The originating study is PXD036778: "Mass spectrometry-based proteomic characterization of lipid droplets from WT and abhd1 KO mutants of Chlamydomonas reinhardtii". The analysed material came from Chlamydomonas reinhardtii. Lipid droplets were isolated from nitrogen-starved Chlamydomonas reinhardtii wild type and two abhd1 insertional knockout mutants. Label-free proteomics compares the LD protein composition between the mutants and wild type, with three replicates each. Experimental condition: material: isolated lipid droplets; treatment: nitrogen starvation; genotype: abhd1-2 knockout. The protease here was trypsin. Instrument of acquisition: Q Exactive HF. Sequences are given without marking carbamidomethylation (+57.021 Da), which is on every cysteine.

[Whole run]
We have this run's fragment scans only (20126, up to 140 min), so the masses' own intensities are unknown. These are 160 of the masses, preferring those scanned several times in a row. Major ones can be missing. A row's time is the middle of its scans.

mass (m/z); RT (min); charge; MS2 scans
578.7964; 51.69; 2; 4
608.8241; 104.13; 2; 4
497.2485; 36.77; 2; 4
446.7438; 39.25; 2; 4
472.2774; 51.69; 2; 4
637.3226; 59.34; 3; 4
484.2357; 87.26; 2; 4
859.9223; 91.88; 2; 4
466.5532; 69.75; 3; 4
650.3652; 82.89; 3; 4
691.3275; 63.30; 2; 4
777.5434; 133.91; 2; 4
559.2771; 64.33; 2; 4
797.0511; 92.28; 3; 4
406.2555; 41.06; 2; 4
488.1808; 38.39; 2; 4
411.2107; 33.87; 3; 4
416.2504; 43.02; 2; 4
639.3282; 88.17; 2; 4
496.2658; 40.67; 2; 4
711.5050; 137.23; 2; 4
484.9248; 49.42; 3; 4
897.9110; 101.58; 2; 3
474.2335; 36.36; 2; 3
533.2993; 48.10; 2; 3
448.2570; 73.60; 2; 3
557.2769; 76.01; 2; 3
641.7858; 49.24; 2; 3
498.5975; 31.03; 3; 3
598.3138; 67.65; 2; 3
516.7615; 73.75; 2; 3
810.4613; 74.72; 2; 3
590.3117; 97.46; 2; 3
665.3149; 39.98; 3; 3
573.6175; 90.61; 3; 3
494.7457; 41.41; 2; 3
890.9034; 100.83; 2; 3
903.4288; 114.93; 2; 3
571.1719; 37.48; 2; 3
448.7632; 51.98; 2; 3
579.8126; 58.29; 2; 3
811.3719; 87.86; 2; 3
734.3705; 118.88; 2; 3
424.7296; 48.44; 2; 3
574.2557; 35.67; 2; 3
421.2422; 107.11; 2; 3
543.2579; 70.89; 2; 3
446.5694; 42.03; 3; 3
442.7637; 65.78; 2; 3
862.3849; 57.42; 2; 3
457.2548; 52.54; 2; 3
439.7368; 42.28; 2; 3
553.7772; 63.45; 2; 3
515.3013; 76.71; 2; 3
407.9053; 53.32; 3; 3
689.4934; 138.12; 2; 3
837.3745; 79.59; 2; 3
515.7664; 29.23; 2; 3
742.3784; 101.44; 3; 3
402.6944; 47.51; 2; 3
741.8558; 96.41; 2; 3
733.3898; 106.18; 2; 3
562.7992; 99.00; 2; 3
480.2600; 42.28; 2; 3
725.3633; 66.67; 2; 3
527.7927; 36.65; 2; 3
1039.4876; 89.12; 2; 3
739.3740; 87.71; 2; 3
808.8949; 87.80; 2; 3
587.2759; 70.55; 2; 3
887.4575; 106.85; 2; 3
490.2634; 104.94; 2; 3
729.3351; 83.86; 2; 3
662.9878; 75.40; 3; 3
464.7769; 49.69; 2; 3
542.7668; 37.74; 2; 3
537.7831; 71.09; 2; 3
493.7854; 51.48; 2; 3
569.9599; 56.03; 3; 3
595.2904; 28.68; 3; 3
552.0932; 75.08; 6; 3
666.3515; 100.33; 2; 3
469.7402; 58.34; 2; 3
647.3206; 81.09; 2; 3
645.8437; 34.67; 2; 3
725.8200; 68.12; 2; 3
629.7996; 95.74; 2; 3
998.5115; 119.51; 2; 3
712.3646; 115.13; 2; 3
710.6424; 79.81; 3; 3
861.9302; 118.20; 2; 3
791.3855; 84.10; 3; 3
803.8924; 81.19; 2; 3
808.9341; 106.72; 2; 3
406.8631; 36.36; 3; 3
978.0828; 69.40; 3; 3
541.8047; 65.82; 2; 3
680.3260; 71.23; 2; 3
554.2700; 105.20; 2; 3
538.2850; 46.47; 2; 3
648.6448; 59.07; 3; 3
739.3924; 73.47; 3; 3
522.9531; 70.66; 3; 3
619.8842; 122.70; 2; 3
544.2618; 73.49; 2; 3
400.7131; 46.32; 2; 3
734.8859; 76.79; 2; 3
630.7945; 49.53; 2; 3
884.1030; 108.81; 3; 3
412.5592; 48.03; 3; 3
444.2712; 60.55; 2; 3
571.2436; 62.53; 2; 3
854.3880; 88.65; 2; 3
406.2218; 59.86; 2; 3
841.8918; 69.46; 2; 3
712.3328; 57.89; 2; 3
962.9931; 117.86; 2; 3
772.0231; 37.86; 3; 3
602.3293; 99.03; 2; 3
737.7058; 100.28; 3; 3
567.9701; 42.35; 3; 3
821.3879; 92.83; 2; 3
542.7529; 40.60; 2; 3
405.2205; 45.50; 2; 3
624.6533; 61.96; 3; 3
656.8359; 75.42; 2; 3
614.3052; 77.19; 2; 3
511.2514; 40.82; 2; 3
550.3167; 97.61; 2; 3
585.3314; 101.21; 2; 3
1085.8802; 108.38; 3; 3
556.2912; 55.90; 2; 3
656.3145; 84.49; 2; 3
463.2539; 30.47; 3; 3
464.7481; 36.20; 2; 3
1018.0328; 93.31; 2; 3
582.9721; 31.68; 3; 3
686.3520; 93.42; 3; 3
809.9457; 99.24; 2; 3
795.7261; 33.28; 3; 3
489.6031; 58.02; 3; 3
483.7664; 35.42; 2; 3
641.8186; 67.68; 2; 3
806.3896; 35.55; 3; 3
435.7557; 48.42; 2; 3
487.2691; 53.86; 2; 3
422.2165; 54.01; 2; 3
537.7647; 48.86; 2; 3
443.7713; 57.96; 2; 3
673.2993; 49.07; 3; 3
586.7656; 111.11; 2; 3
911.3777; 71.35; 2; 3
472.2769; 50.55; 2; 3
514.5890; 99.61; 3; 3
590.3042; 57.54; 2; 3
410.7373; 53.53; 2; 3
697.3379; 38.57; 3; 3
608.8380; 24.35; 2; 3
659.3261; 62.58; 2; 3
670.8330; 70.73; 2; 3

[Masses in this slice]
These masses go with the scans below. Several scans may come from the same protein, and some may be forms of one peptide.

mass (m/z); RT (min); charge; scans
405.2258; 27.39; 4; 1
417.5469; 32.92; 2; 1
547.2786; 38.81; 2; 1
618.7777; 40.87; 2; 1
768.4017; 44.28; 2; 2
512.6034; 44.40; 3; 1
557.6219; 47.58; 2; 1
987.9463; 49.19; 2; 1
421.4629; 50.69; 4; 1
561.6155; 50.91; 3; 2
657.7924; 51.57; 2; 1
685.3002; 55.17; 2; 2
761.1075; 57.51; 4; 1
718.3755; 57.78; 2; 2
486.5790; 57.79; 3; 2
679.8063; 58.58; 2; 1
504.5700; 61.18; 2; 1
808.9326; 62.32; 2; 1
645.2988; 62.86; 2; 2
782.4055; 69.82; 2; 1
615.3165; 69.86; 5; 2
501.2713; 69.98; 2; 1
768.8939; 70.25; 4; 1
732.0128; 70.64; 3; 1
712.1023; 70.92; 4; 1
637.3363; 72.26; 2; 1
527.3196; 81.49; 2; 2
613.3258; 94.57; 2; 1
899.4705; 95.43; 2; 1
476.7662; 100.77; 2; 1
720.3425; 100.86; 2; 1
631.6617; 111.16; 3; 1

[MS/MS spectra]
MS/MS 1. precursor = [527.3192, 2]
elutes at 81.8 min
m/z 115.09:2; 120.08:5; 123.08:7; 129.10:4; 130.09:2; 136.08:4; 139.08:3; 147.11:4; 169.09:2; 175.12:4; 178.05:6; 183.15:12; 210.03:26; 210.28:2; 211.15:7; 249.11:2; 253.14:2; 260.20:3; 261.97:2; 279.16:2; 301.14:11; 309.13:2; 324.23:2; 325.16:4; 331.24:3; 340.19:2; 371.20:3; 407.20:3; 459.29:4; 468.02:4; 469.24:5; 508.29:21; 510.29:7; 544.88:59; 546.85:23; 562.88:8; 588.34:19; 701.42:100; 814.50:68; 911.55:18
Fragment assignments: 115.09: a2, 129.10: y1-H2O, 130.09: y1-NH3, 147.11: y1, 183.15: internal-PL-CO, 211.15: internal-PL, 260.20: y2, 324.23: internal-PLL, 331.24: y3, 371.20: internal-LEQ, 459.29: y4, 588.34: y5, 701.42: y6, 814.50: y7, 911.55: y8
Likeliest peptide: AAPLLEQALK
Estimated probability: 99%
Alternative assignments: none

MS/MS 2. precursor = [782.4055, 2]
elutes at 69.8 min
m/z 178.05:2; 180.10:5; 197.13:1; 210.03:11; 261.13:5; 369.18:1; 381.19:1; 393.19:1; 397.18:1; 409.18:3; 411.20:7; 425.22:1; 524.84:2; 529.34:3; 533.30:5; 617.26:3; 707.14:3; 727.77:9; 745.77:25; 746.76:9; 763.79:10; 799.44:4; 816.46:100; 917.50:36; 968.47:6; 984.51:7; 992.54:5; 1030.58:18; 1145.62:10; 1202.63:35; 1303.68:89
Fragment assignments: 197.13: b2-CH4SO, 261.13: b2, 533.30: y5, 799.44: y8-NH3, 816.46: y8, 917.50: y9, 1030.58: y10, 1145.62: y11, 1202.63: y12, 1303.68: y13
Likeliest peptide: LM[Oxidation]TGDLTPSVGTVTR
Estimated probability: 99%
Alternative assignments: none

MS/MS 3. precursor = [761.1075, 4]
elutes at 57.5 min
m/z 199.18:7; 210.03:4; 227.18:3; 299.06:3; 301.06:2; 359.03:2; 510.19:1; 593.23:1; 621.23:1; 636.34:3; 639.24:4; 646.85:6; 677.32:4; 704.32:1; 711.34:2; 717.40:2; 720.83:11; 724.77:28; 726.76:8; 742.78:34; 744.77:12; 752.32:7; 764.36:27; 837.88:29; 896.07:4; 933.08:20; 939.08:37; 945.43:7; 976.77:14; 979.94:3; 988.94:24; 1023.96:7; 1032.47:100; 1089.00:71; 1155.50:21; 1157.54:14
Fragment assignments: 199.18: a2, 227.18: b2, 636.34: y6, 677.32: y13^2+, 720.83: y14^2+, 764.36: y15^2+, 837.88: y16^2+, 896.07: y26^3+, 939.08: y27^3+, 945.43: y18^2+, 976.77: y28^3+, 979.94: y19-H2O^2+, 988.94: y19^2+, 1023.96: y20-NH3^2+, 1032.47: y20^2+, 1089.00: y21^2+, 1157.54: y22^2+
Likeliest peptide: LLEGEDAHLSSSQFSSGSQSSRDVTSSSR
Estimated probability: 90%
Alternative assignments: none

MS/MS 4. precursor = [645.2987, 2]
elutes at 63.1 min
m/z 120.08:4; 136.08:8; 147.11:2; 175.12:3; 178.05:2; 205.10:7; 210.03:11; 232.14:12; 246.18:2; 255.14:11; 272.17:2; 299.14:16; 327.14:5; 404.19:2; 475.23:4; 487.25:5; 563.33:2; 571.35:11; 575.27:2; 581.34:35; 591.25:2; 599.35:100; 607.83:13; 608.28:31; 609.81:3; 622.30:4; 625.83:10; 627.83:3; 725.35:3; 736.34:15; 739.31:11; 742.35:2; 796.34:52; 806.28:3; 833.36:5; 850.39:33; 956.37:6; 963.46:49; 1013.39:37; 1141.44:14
Fragment assignments: 120.08: immonium F, 136.08: immonium Y, 175.12: y1, 232.14: y2, 299.14: a2, 327.14: b2, 475.23: y4, 622.30: y5, 736.34: y6, 833.36: y7-NH3, 850.39: y7, 963.46: y8
Likeliest peptide: YYLNNFQDGR
Estimated probability: 99%
Alternative assignments: none

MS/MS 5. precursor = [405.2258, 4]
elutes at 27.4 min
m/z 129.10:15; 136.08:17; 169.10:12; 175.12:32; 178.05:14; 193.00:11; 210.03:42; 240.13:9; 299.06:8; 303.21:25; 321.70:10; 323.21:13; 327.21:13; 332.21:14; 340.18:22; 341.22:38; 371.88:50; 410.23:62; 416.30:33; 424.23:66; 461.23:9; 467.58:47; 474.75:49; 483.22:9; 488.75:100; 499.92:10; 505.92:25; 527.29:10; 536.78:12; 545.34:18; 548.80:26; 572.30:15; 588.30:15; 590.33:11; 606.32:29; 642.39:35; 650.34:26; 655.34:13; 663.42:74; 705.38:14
Fragment assignments: 175.12: y1, 303.21: y2, 321.70: y5^2+, 340.18: b6^2+, 416.30: y3, 424.23: b8^2+, 488.75: b9^2+, 545.34: y4, 642.39: y5
Likeliest peptide: DRGPRPPAEPEIKR
Estimated probability: 99%
Alternative assignments: none

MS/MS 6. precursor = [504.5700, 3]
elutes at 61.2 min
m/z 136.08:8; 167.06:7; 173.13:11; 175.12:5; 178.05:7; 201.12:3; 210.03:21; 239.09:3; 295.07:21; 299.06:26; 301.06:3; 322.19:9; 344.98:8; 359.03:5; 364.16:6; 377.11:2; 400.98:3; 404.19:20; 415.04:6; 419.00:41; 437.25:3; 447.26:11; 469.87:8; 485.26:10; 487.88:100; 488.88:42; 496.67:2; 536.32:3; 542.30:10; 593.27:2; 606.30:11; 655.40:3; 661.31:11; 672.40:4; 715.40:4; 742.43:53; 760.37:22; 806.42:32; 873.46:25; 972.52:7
Fragment assignments: 136.08: immonium Y, 175.12: y1, 322.19: y2, 661.31: y5, 760.37: y6, 873.46: y7, 972.52: y8
Likeliest peptide: YDGGM[Oxidation]VLVSHDFR
Estimated probability: 99%
Alternative assignments: none

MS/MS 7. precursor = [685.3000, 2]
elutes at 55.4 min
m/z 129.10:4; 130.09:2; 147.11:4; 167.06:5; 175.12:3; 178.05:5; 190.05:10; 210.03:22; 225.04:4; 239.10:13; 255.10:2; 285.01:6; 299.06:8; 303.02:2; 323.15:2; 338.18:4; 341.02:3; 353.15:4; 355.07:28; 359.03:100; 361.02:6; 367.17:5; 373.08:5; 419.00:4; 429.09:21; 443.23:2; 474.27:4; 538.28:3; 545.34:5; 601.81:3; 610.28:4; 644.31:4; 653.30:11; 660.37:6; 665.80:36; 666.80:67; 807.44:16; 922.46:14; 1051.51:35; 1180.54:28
Fragment assignments: 129.10: y1-H2O, 130.09: y1-NH3, 147.11: y1, 190.05: b1, 255.10: b2-CH4SO, 545.34: y4, 653.30: p-CH4SO^2+, 660.37: y5, 807.44: y6, 922.46: y7, 1051.51: y8, 1180.54: y9
Likeliest peptide: [Acetyl]-M[Oxidation]EEDFDREIK
Estimated probability: 99%
Alternative assignments: none

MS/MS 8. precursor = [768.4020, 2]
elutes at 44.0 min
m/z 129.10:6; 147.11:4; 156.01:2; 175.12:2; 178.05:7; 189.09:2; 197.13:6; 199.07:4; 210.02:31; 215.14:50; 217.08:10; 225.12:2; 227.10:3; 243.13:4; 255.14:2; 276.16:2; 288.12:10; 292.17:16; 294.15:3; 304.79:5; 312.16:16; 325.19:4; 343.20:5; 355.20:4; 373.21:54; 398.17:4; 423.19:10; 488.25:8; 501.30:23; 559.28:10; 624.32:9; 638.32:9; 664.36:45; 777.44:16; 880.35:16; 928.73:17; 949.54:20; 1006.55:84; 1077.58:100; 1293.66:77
Fragment assignments: 129.10: y1-H2O, 147.11: y1, 189.09: internal-SE-CO, 199.07: internal-SE-H2O, 215.14: a2, 217.08: internal-SE, 225.12: b2-H2O, 227.10: internal-PE, 243.13: b2, 276.16: y2, 288.12: internal-SEA, 292.17: internal-YK, 312.16: b3-H2O, 355.20: y3-H2O, 373.21: y3, 501.30: y4, 664.36: y5, 777.44: y6, 949.54: y8, 1006.55: y9, 1077.58: y10, 1293.66: y12
Likeliest peptide: EISEAGATLYKPEK
Estimated probability: 99%
Alternative assignments: none

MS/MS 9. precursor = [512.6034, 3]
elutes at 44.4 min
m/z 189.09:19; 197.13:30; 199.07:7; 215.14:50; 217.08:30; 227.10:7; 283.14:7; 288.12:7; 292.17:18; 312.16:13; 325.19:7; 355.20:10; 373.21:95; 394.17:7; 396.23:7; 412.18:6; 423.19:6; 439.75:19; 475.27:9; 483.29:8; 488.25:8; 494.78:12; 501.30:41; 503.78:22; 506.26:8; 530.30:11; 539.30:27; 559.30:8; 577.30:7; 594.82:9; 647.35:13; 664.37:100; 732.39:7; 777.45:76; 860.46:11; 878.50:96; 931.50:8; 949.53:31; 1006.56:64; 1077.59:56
Same neutral mass as scan 8, in a different charge state and at about the same time. Shared peaks include scan 8's y3, y4, y5, y6, y8, y9 and y10.
Fragment assignments: 189.09: internal-SE-CO, 199.07: internal-SE-H2O, 215.14: a2, 217.08: internal-SE, 227.10: internal-PE, 288.12: internal-SEA, 292.17: internal-YK, 312.16: b3-H2O, 355.20: y3-H2O, 373.21: y3, 439.75: y7^2+, 475.27: y8^2+, 483.29: y4-H2O, 494.78: y9-H2O^2+, 501.30: y4, 503.78: y9^2+, 530.30: y10-H2O^2+, 539.30: y10^2+, 594.82: y11-H2O^2+, 664.37: y5, 777.45: y6, 878.50: y7, 949.53: y8, 1006.56: y9, 1077.59: y10
Likeliest peptide: EISEAGATLYKPEK
Estimated probability: 99%
Alternative assignments: none

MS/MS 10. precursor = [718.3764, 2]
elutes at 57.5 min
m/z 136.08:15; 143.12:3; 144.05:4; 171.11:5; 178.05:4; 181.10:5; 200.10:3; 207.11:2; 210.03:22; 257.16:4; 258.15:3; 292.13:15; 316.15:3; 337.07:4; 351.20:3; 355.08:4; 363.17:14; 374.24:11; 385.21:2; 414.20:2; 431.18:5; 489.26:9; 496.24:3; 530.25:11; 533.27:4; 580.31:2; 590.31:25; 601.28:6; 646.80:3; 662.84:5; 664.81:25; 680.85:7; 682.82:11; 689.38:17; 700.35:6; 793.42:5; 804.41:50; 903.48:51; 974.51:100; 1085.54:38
Fragment assignments: 136.08: immonium Y, 143.12: a2, 171.11: b2, 200.10: internal-QA, 257.16: y2-H2O, 258.15: y2-NH3, 292.13: internal-YQ, 316.15: internal-DVT, 363.17: internal-AYQ, 374.24: y3, 385.21: internal-AVDV, 431.18: internal-DVTD, 489.26: y4, 533.27: b5, 590.31: y5, 689.38: y6, 804.41: y7, 903.48: y8, 974.51: y9, 1085.54: y10-NH3
Likeliest peptide: VAYQAVDVTDVQK
Estimated probability: 99%
Alternative assignments: none

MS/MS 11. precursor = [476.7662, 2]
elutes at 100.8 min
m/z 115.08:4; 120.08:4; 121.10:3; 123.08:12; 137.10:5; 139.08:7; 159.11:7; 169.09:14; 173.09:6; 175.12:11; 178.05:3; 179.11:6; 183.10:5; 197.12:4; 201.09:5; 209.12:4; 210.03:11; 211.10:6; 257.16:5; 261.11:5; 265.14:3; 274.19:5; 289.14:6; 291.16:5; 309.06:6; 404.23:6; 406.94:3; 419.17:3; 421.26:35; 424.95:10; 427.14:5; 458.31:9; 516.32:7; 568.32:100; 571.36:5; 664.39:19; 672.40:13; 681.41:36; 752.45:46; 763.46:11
Fragment assignments: 120.08: immonium F, 173.09: a2, 175.12: y1, 201.09: b2, 257.16: y2-NH3, 274.19: y2, 404.23: y3-NH3, 421.26: y3, 568.32: y4, 664.39: y5-NH3, 681.41: y5, 752.45: y6
Likeliest peptide: EAALFFVR
Estimated probability: 99%
Alternative assignments: none

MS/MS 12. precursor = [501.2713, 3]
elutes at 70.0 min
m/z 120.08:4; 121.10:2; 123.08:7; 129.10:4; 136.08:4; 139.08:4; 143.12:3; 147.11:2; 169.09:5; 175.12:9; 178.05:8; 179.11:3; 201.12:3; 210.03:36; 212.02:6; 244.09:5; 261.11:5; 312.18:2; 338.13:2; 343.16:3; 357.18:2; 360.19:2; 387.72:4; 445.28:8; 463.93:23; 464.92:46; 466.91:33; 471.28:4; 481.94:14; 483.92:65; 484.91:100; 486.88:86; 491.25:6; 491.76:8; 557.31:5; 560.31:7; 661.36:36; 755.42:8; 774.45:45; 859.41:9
Fragment assignments: 175.12: y1, 387.72: y7^2+, 445.28: y4, 560.31: y5, 661.36: y6, 774.45: y7
Likeliest peptide: EAAVQDIITDAKAR picked at isotope +1
Estimated probability: 65%
Alternative assignments: anything else - 35%

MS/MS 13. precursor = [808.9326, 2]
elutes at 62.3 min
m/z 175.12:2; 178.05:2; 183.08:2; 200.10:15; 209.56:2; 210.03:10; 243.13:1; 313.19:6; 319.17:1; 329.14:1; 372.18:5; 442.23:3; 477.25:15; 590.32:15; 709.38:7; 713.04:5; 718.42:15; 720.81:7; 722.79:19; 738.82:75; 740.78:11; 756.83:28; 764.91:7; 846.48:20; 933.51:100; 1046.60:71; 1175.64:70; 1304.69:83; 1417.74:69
Fragment assignments: 175.12: y1, 183.08: b2-NH3, 200.10: b2, 243.13: internal-LE, 313.19: b3, 319.17: y3, 372.18: internal-LEE, 442.23: b4, 477.25: y5, 590.32: y6, 709.38: y13^2+, 718.42: y7, 846.48: y8, 933.51: y9, 1046.60: y10, 1175.64: y11, 1304.69: y12
Likeliest peptide: AQLEELSQKLGTGSR
Estimated probability: 99%
Alternative assignments: none

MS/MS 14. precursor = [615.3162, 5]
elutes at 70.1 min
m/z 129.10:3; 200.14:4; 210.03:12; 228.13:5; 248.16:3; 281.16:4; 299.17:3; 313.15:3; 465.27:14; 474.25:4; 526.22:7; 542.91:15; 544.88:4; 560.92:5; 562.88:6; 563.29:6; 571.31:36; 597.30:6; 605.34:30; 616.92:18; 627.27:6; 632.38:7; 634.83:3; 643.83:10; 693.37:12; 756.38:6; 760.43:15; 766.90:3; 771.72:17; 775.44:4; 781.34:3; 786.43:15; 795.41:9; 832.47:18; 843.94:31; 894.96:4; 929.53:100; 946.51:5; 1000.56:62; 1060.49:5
Fragment assignments: 129.10: y1-H2O, 248.16: y2, 474.25: y4, 526.22: internal-PPDTD, 571.31: y5, 627.27: internal-PPDTDT, 632.38: b6, 634.83: y11-H2O^2+, 643.83: y11^2+, 693.37: y12^2+, 760.43: b7, 766.90: y13^2+, 771.72: y21^3+, 786.43: y7, 795.41: y14^2+, 843.94: y15^2+
Likeliest peptide: VKVSFAQPPDTDTPGFVEENKSKPPETK
Estimated probability: 90%
Alternative assignments: none

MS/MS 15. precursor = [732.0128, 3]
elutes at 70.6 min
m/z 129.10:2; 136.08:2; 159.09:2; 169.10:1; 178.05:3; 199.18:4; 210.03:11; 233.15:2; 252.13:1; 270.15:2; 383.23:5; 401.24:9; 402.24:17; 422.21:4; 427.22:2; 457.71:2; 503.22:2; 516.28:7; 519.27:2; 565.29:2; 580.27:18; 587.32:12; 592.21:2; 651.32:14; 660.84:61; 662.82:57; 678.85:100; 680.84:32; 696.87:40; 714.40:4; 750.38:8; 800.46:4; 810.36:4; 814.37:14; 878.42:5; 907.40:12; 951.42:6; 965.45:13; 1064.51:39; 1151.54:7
Fragment assignments: 129.10: y1-H2O, 136.08: immonium Y, 159.09: immonium W, 199.18: a2, 422.21: y4, 516.28: y6-CH4SO, 580.27: y6, 587.32: y7-CH4SO, 651.32: y7, 750.38: y8-CH4SO, 814.37: y8, 965.45: b9, 1064.51: b10, 1151.54: b11
Likeliest peptide: ILWADHGDGVSTQYAGTGAM[Oxidation]K
Estimated probability: 90%
Alternative assignments: none

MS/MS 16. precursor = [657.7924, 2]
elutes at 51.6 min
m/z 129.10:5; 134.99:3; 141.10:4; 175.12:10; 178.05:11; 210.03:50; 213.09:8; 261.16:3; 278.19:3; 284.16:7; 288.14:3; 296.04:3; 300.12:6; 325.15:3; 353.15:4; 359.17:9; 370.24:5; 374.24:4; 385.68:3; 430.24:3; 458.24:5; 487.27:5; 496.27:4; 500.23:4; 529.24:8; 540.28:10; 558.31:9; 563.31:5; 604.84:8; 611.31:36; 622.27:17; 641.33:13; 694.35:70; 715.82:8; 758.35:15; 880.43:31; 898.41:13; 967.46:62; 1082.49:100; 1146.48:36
Fragment assignments: 141.10: a2, 175.12: y1, 300.12: internal-PDS, 540.28: y4, 611.31: y5, 622.27: y10^2+, 694.35: y6-CH4SO, 758.35: y6, 880.43: y7-CH4SO, 967.46: y8-CH4SO, 1082.49: y9-CH4SO, 1146.48: y9
Likeliest peptide: APDSWM[Oxidation]ATYTR
Estimated probability: 99%
Alternative assignments: none

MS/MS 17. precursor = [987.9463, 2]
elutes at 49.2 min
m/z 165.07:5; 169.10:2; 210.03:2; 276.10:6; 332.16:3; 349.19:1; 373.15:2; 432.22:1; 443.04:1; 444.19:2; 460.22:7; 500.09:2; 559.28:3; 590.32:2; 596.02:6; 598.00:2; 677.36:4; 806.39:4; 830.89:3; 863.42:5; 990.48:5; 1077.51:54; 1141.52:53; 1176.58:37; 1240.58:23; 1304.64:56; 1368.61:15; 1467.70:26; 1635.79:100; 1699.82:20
Fragment assignments: 276.10: b2, 332.16: internal-PAY, 373.15: b3, 444.19: b4, 460.22: internal-QPAY, 559.28: internal-PAYQV, 590.32: y6, 677.36: y7, 806.39: y8, 990.48: y10-CH4SO, 1077.51: y11-CH4SO, 1141.52: y11, 1176.58: y12-CH4SO, 1240.58: y12, 1304.64: y13-CH4SO, 1467.70: y14-CH4SO, 1635.79: y16-CH4SO, 1699.82: y16
Likeliest peptide: M[Oxidation]QPAYQVSTM[Oxidation]ESSSGLAR
Estimated probability: 90%
Alternative assignments: none

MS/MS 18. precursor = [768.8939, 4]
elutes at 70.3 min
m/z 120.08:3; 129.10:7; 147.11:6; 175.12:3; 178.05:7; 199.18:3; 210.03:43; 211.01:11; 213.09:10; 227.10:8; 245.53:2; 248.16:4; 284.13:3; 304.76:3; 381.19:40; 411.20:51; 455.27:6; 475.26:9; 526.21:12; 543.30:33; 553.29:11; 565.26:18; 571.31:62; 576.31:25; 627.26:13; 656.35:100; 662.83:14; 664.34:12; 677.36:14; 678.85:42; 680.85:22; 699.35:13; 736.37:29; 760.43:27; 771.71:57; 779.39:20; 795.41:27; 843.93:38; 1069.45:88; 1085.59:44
The same neutral mass as scan 14, in a different charge state and at about the same time. Shared peaks include scan 14's b7, y2, y5, y14^2+, y15^2+ and y21^3+.
Fragment assignments: 120.08: immonium F, 129.10: y1-H2O, 147.11: y1, 248.16: y2, 526.21: internal-PPDTD, 553.29: y5-H2O, 571.31: y5, 627.26: internal-PPDTDT, 760.43: b7, 771.71: y21^3+, 795.41: y14^2+, 843.93: y15^2+
Likeliest peptide: VKVSFAQPPDTDTPGFVEENKSKPPETK
Estimated probability: 60%
Alternative assignments: anything else - 40%

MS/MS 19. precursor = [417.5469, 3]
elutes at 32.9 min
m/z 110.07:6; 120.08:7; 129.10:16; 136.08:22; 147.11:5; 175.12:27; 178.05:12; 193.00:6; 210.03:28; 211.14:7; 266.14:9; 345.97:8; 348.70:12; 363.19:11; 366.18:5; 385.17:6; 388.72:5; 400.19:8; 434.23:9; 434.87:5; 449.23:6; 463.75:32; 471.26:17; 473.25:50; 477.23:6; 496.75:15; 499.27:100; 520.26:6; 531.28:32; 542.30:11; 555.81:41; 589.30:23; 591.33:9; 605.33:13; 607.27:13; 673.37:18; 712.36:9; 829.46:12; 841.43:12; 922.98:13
Fragment assignments: 120.08: immonium F, 129.10: y1-H2O, 147.11: y1, 266.14: y5^2+, 363.19: y3, 434.23: y4, 531.28: y5, 605.33: b5
Likeliest peptide: IKDFTDPATDK
Estimated probability: 90%
Alternative assignments: none

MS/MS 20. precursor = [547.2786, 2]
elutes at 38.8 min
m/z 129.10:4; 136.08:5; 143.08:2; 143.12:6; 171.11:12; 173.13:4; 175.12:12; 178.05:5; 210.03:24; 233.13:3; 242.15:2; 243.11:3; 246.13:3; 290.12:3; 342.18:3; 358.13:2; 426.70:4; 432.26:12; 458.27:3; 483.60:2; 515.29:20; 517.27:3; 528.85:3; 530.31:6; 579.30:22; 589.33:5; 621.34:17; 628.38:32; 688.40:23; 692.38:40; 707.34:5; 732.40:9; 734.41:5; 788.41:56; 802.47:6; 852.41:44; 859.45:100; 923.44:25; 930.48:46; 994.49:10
Fragment assignments: 143.12: a2, 171.11: b2, 175.12: y1, 242.15: b3, 426.70: y7^2+, 432.26: y4, 515.29: y5-CH4SO, 579.30: y5, 628.38: y6-CH4SO, 692.38: y6, 788.41: y7-CH4SO, 852.41: y7, 859.45: y8-CH4SO, 923.44: y8, 994.49: y9
Likeliest peptide: VAACLM[Oxidation]SGIR
Estimated probability: 99%
Alternative assignments: none

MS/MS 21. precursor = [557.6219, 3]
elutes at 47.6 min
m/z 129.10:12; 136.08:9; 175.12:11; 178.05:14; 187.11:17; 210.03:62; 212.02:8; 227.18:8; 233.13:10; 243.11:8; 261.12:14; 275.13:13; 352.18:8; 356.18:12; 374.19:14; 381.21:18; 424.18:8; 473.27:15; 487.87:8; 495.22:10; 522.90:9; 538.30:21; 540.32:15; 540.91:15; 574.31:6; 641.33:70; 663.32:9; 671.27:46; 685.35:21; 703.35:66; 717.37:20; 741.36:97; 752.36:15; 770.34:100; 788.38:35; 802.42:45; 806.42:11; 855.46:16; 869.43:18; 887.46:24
Fragment assignments: 129.10: y1-H2O, 136.08: immonium Y, 275.13: b2, 352.18: b6^2+, 356.18: b3-H2O, 374.19: b3, 381.21: y3, 424.18: internal-PYY, 473.27: b4, 495.22: internal-PYYA, 574.31: b5, 641.33: y5, 685.35: b6-H2O, 703.35: b6, 752.36: y6-H2O, 802.42: b7
Likeliest peptide: HHVVTEVVEPYYAK
Estimated probability: 99%
Alternative assignments: none

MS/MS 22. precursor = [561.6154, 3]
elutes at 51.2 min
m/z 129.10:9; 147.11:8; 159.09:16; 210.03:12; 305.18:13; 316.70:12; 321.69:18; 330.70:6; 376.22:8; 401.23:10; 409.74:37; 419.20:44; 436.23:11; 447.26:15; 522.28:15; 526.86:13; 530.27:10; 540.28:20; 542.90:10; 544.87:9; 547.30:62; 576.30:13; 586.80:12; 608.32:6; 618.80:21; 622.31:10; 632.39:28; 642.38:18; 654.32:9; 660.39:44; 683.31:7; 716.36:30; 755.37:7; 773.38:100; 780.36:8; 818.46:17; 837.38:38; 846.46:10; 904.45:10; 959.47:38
Fragment assignments: 129.10: y1-H2O, 147.11: y1, 159.09: immonium W, 305.18: y3, 321.69: b5-H2O^2+, 330.70: b5^2+, 376.22: y4, 419.20: b3, 447.26: y5, 530.27: b4-NH3, 540.28: p-CH4SO^3+, 547.30: b4, 576.30: y6, 618.80: b10^2+, 632.39: a5, 642.38: b5-H2O, 654.32: b11^2+, 660.39: b5, 716.36: y8-CH4SO, 773.38: y9-CH4SO, 780.36: y8, 837.38: y9, 846.46: b6, 959.47: y10-CH4SO
Likeliest peptide: RFDKLWGGM[Oxidation]EAASAK
Estimated probability: 99%
Alternative assignments: none

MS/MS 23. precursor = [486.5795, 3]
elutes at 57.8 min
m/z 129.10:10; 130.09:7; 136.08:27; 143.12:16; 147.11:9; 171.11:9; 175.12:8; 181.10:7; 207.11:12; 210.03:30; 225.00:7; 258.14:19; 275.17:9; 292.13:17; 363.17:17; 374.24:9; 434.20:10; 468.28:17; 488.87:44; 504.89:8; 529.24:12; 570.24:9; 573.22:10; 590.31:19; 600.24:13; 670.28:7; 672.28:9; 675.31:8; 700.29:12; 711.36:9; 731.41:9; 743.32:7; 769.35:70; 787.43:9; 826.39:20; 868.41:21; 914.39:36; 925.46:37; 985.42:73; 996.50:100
Against scan 10, this peptide measures about 21.98 Da heavier. The peaks in common include that scan's b2, y3 and y5. Moved by the same mass: that scan's y7 to 826.39, y8 to 925.46, y9 to 996.50.
Fragment assignments: 129.10: y1-H2O, 130.09: y1-NH3, 136.08: immonium Y, 143.12: a2, 147.11: y1, 171.11: b2, 258.14: y2-NH3, 275.17: y2, 292.13: internal-YQ, 363.17: internal-AYQ, 374.24: y3, 434.20: internal-AYQA, 590.31: y5, 769.35: b7, 826.39: y7, 868.41: b8, 925.46: y8, 996.50: y9
Likeliest peptide: VAYQAVDVTDVQK plus a sodium ion in place of a proton (+21.982 Da), site not determined
Estimated probability: 90%
Alternative assignments: none

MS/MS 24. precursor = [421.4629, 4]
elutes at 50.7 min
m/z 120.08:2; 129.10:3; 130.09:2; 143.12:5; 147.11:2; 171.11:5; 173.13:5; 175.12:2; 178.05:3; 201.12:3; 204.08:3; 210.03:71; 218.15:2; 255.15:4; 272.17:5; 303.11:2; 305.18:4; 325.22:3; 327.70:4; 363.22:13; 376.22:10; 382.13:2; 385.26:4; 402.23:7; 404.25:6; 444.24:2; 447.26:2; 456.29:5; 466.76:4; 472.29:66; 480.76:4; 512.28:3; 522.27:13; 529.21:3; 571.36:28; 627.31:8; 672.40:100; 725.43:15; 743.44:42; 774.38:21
Same neutral mass as scan 22, at another charge and at about the same time. Recurring here: scan 22's y1, y3, y4 and y5.
Fragment assignments: 120.08: immonium F, 129.10: y1-H2O, 130.09: y1-NH3, 147.11: y1, 201.12: y2-NH3, 218.15: y2, 305.18: y3, 376.22: y4, 447.26: y5, 480.76: b8^2+
Likeliest peptide: RFDKLWGGM[Oxidation]EAASAK
Estimated probability: 90%
Alternative assignments: none

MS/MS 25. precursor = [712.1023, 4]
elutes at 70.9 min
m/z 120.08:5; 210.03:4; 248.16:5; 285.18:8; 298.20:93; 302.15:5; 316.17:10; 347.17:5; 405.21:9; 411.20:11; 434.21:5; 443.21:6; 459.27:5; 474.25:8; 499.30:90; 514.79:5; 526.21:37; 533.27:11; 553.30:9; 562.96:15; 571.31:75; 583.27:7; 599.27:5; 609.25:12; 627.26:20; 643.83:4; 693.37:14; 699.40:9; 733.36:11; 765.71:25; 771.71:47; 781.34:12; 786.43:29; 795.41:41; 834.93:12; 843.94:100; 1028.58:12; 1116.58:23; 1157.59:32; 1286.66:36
Against scan 14, the neutral mass is about 227.16 Da lighter. Recurring here: scan 14's y4, y5, y7, y11^2+, y12^2+, y14^2+, y15^2+ and y21^3+. Moved by the same mass: scan 14's b6 to 405.21 (b4 here), b7 to 533.27 (b5 here).
Fragment assignments: 120.08: immonium F, 248.16: y2, 302.15: internal-PGF, 316.17: b3-H2O, 347.17: internal-FAQ, 405.21: b4, 434.21: internal-SFAQ, 474.25: y4, 514.79: y9^2+, 526.21: internal-PPDTD, 533.27: b5, 553.30: y5-H2O, 562.96: y15^3+, 571.31: y5, 627.26: internal-PPDTDT, 643.83: y11^2+, 693.37: y12^2+, 699.40: y6, 771.71: y21^3+, 786.43: y7, 795.41: y14^2+, 834.93: y15-H2O^2+, 843.94: y15^2+, 1028.58: y9, 1286.66: y11
Likeliest peptide: VSFAQPPDTDTPGFVEENKSKPPETK
Estimated probability: 90%
Alternative assignments: none

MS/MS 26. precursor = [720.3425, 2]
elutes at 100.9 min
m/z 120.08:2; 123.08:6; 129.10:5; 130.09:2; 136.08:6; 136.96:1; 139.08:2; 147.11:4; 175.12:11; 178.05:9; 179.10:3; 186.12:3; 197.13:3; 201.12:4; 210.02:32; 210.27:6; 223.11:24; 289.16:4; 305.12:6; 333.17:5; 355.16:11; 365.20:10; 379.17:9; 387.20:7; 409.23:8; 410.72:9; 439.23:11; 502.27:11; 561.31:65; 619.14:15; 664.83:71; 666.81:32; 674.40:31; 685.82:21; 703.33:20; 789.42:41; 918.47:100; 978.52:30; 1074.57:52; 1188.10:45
Fragment assignments: 120.08: immonium F, 136.08: immonium Y, 175.12: y1, 223.11: a2, 561.31: y5, 674.40: y6, 789.42: y7, 918.47: y8
Likeliest peptide: SYDGVEDIPAAFR
Estimated probability: 99%
Alternative assignments: none

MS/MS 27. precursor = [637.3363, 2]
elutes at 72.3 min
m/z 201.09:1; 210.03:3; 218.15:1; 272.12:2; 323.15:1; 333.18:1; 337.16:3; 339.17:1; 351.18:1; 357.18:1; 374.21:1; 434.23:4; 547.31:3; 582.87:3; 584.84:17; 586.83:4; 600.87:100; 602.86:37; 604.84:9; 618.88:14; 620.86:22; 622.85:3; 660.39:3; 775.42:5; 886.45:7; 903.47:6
Fragment assignments: 201.09: b2, 218.15: y2, 272.12: b3, 333.18: y3, 434.23: y4, 547.31: y5, 660.39: y6, 775.42: y7, 886.45: y8-NH3, 903.47: y8
Likeliest peptide: EAAVQDIITDAK
Estimated probability: 90%
Alternative assignments: none

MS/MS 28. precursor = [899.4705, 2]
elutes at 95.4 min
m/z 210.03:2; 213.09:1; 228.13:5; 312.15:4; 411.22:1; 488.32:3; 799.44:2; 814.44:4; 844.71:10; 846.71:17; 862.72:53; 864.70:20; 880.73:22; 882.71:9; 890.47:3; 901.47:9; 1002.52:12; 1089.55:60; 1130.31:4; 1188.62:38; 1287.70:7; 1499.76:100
Fragment assignments: 213.09: internal-PD, 228.13: b3, 312.15: internal-PDV, 411.22: internal-PDVV, 488.32: y4, 814.44: y8, 901.47: y9, 1002.52: y10, 1089.55: y11, 1188.62: y12, 1287.70: y13, 1499.76: y15
Likeliest peptide: GAVAPDVVSTSGGPDSLLR
Estimated probability: 99%
Alternative assignments: none

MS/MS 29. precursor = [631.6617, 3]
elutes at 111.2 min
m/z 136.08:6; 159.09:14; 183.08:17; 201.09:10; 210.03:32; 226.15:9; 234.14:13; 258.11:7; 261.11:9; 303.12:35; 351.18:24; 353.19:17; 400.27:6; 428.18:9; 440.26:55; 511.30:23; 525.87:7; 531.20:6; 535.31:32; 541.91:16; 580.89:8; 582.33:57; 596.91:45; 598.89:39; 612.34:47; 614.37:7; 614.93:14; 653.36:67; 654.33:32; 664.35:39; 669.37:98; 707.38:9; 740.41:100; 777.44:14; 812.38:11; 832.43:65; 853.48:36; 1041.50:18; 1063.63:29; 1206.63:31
Fragment assignments: 440.26: y4, 511.30: y5, 531.20: b5, 582.33: y6, 653.36: y7, 740.41: y8, 853.48: y9, 1063.63: y11
Likeliest peptide: [Acetyl]-ATSNDVEAPLLSAAAPAPR
Estimated probability: 90%
Alternative assignments: none

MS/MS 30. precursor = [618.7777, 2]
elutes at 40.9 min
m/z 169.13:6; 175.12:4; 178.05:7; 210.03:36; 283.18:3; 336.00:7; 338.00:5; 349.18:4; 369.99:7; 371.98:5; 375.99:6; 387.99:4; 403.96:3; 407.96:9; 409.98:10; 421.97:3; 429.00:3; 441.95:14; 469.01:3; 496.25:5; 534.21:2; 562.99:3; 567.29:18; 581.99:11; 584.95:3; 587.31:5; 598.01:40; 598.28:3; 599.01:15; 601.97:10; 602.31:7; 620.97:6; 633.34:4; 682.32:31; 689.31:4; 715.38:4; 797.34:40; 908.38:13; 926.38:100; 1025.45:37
Fragment assignments: 175.12: y1, 349.18: y3, 496.25: y4, 567.29: y5, 682.32: y6, 797.34: y7, 908.38: y8-H2O, 926.38: y8, 1025.45: y9
Likeliest peptide: GGPVEDDAFSSR
Estimated probability: 99%
Alternative assignments: none

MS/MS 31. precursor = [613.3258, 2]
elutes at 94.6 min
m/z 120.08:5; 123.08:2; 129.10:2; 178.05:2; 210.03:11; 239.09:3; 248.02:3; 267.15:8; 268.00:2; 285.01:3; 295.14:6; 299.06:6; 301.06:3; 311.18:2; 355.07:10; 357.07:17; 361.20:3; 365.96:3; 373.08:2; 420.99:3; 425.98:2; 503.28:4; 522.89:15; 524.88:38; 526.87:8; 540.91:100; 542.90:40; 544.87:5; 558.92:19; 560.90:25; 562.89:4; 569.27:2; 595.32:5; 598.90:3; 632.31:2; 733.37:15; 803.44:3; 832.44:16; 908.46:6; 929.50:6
Fragment assignments: 120.08: immonium F, 129.10: y1-H2O, 267.15: a2, 295.14: b2, 503.28: y5, 632.31: y6, 733.37: y7, 832.44: y8
Likeliest peptide: FFVVTEGDLAK
Estimated probability: 90%
Alternative assignments: none

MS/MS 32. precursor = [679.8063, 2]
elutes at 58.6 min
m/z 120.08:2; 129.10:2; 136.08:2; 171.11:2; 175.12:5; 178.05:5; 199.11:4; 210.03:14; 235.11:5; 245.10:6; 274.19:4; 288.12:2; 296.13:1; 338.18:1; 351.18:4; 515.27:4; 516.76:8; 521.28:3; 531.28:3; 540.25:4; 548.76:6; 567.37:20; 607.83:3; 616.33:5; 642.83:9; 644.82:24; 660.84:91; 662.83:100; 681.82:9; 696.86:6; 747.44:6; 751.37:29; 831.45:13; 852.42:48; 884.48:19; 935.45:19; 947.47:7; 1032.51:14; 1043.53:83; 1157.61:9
Fragment assignments: 120.08: immonium F, 136.08: immonium Y, 175.12: y1, 235.11: a2, 245.10: b2-H2O, 274.19: y2, 516.76: y9-CH4SO^2+, 531.28: y4, 540.25: y9-NH3^2+, 548.76: y9^2+, 751.37: y6, 852.42: y7, 1032.51: y9-CH4SO
Likeliest peptide: DFPM[Oxidation]TGYQEVR
Estimated probability: 99%
Alternative assignments: none

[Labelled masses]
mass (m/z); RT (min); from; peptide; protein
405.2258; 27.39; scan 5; DRGPRPPAEPEIKR; 2-oxoglutarate dehydrogenase, mitochondrial (A0A2K3D581)
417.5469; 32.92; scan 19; IKDFTDPATDK; Mitochondrial import inner membrane translocase subunit TIM50 (A0A2K3D2X2)
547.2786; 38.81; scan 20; VAACLM[Oxidation]SGIR; 3-dehydrosphinganine reductase (A0A2K3CP34)
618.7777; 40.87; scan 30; GGPVEDDAFSSR; ABC transporter domain-containing protein (A0A2K3D802)
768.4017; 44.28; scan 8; EISEAGATLYKPEK; 3-dehydrosphinganine reductase (A0A2K3CP34)
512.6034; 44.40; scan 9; EISEAGATLYKPEK; 3-dehydrosphinganine reductase (A0A2K3CP34)
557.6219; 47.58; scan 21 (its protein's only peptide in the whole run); HHVVTEVVEPYYAK; NADH:ubiquinone oxidoreductase B14 subunit (Q6UKY9) (rests on one peptide)
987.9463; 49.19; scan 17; M[Oxidation]QPAYQVSTM[Oxidation]ESSSGLAR; Uncharacterized protein (A8I9S4)
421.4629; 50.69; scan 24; RFDKLWGGM[Oxidation]EAASAK; 3-dehydrosphinganine reductase (A0A2K3CP34)
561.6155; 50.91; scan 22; RFDKLWGGM[Oxidation]EAASAK; 3-dehydrosphinganine reductase (A0A2K3CP34)
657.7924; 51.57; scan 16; APDSWM[Oxidation]ATYTR; 3-ketoacyl-CoA synthase (A0A2K3CQF4)
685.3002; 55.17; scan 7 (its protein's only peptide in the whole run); [Acetyl]-M[Oxidation]EEDFDREIK; Uncharacterized protein (A8HX77) (rests on one peptide)
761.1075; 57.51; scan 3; LLEGEDAHLSSSQFSSGSQSSRDVTSSSR; KRT14 of Homo sapiens (or a close relative), a contaminant
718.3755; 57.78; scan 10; VAYQAVDVTDVQK; 3-dehydrosphinganine reductase (A0A2K3CP34)
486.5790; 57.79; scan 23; VAYQAVDVTDVQK with a sodium ion in place of a proton (+21.982 Da) (unlocalised); 3-dehydrosphinganine reductase (A0A2K3CP34)
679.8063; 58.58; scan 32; DFPM[Oxidation]TGYQEVR; NADH:ubiquinone oxidoreductase 30kDa subunit domain-containing protein (A8IHL3)
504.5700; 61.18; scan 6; YDGGM[Oxidation]VLVSHDFR; ABC transporter domain-containing protein (A0A2K3D802)
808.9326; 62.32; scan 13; AQLEELSQKLGTGSR; 3-dehydrosphinganine reductase (A0A2K3CP34)
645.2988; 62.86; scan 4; YYLNNFQDGR; SAC domain-containing protein (A0A2K3DDN4)
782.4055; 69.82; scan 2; LM[Oxidation]TGDLTPSVGTVTR; ABC transporter domain-containing protein (A0A2K3D802)
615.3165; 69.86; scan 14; VKVSFAQPPDTDTPGFVEENKSKPPETK; 3-dehydrosphinganine reductase (A0A2K3CP34)
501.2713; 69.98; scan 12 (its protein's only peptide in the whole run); EAAVQDIITDAKAR picked at isotope +1 (uncertain); Uncharacterized protein (A8IW47), if the peptide is right (rests on one peptide)
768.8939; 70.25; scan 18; VKVSFAQPPDTDTPGFVEENKSKPPETK (uncertain); 3-dehydrosphinganine reductase (A0A2K3CP34), if the peptide is right
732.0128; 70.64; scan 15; ILWADHGDGVSTQYAGTGAM[Oxidation]K; SAC domain-containing protein (A0A2K3DDN4)
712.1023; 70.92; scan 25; VSFAQPPDTDTPGFVEENKSKPPETK; 3-dehydrosphinganine reductase (A0A2K3CP34)
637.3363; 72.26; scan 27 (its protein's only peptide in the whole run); EAAVQDIITDAK; Uncharacterized protein (A8IW47) (rests on one peptide)
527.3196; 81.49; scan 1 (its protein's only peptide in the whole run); AAPLLEQALK; Uncharacterized protein (A0A2K3D5P3) (rests on one peptide)
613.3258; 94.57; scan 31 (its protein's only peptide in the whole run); FFVVTEGDLAK; Uncharacterized protein (A0A2K3D4K4) (rests on one peptide)
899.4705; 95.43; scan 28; GAVAPDVVSTSGGPDSLLR; Uncharacterized protein (A0A2K3D657)
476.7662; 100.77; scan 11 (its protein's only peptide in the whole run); EAALFFVR; VWFA domain-containing protein (A0A2K3D0Z1) (rests on one peptide)
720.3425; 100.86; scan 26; SYDGVEDIPAAFR; Mitochondrial import inner membrane translocase subunit TIM50 (A0A2K3D2X2)
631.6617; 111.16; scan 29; [Acetyl]-ATSNDVEAPLLSAAAPAPR; Uncharacterized protein (A8I3U7)

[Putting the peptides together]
- Scans 2, 6 and 30: 3 peptides of ABC transporter domain-containing protein (CHLRE_11g467781v5, A0A2K3D802). These scans cover residues 41-52, 425-439 and 549-561 of its 605 residues.
- Scans 4 and 15: 2 peptides of SAC domain-containing protein (CHLRE_09g388750v5, A0A2K3DDN4). These scans cover residues 453-473 and 498-507 of its 640 residues.
- Scans 8, 9, 10, 13, 14, 20, 22, 23, 24 and 25: 7 peptides of 3-dehydrosphinganine reductase (CHLRE_17g702750v5, A0A2K3CP34). These scans cover residues 52-79, 188-239 and 302-316 of its 340 residues. Scan 18 may belong here too.
- Scans 19 and 26: 2 peptides of Mitochondrial import inner membrane translocase subunit TIM50 (CHLRE_12g505950v5, A0A2K3D2X2). These scans cover residues 170-180 and 346-358 of its 382 residues.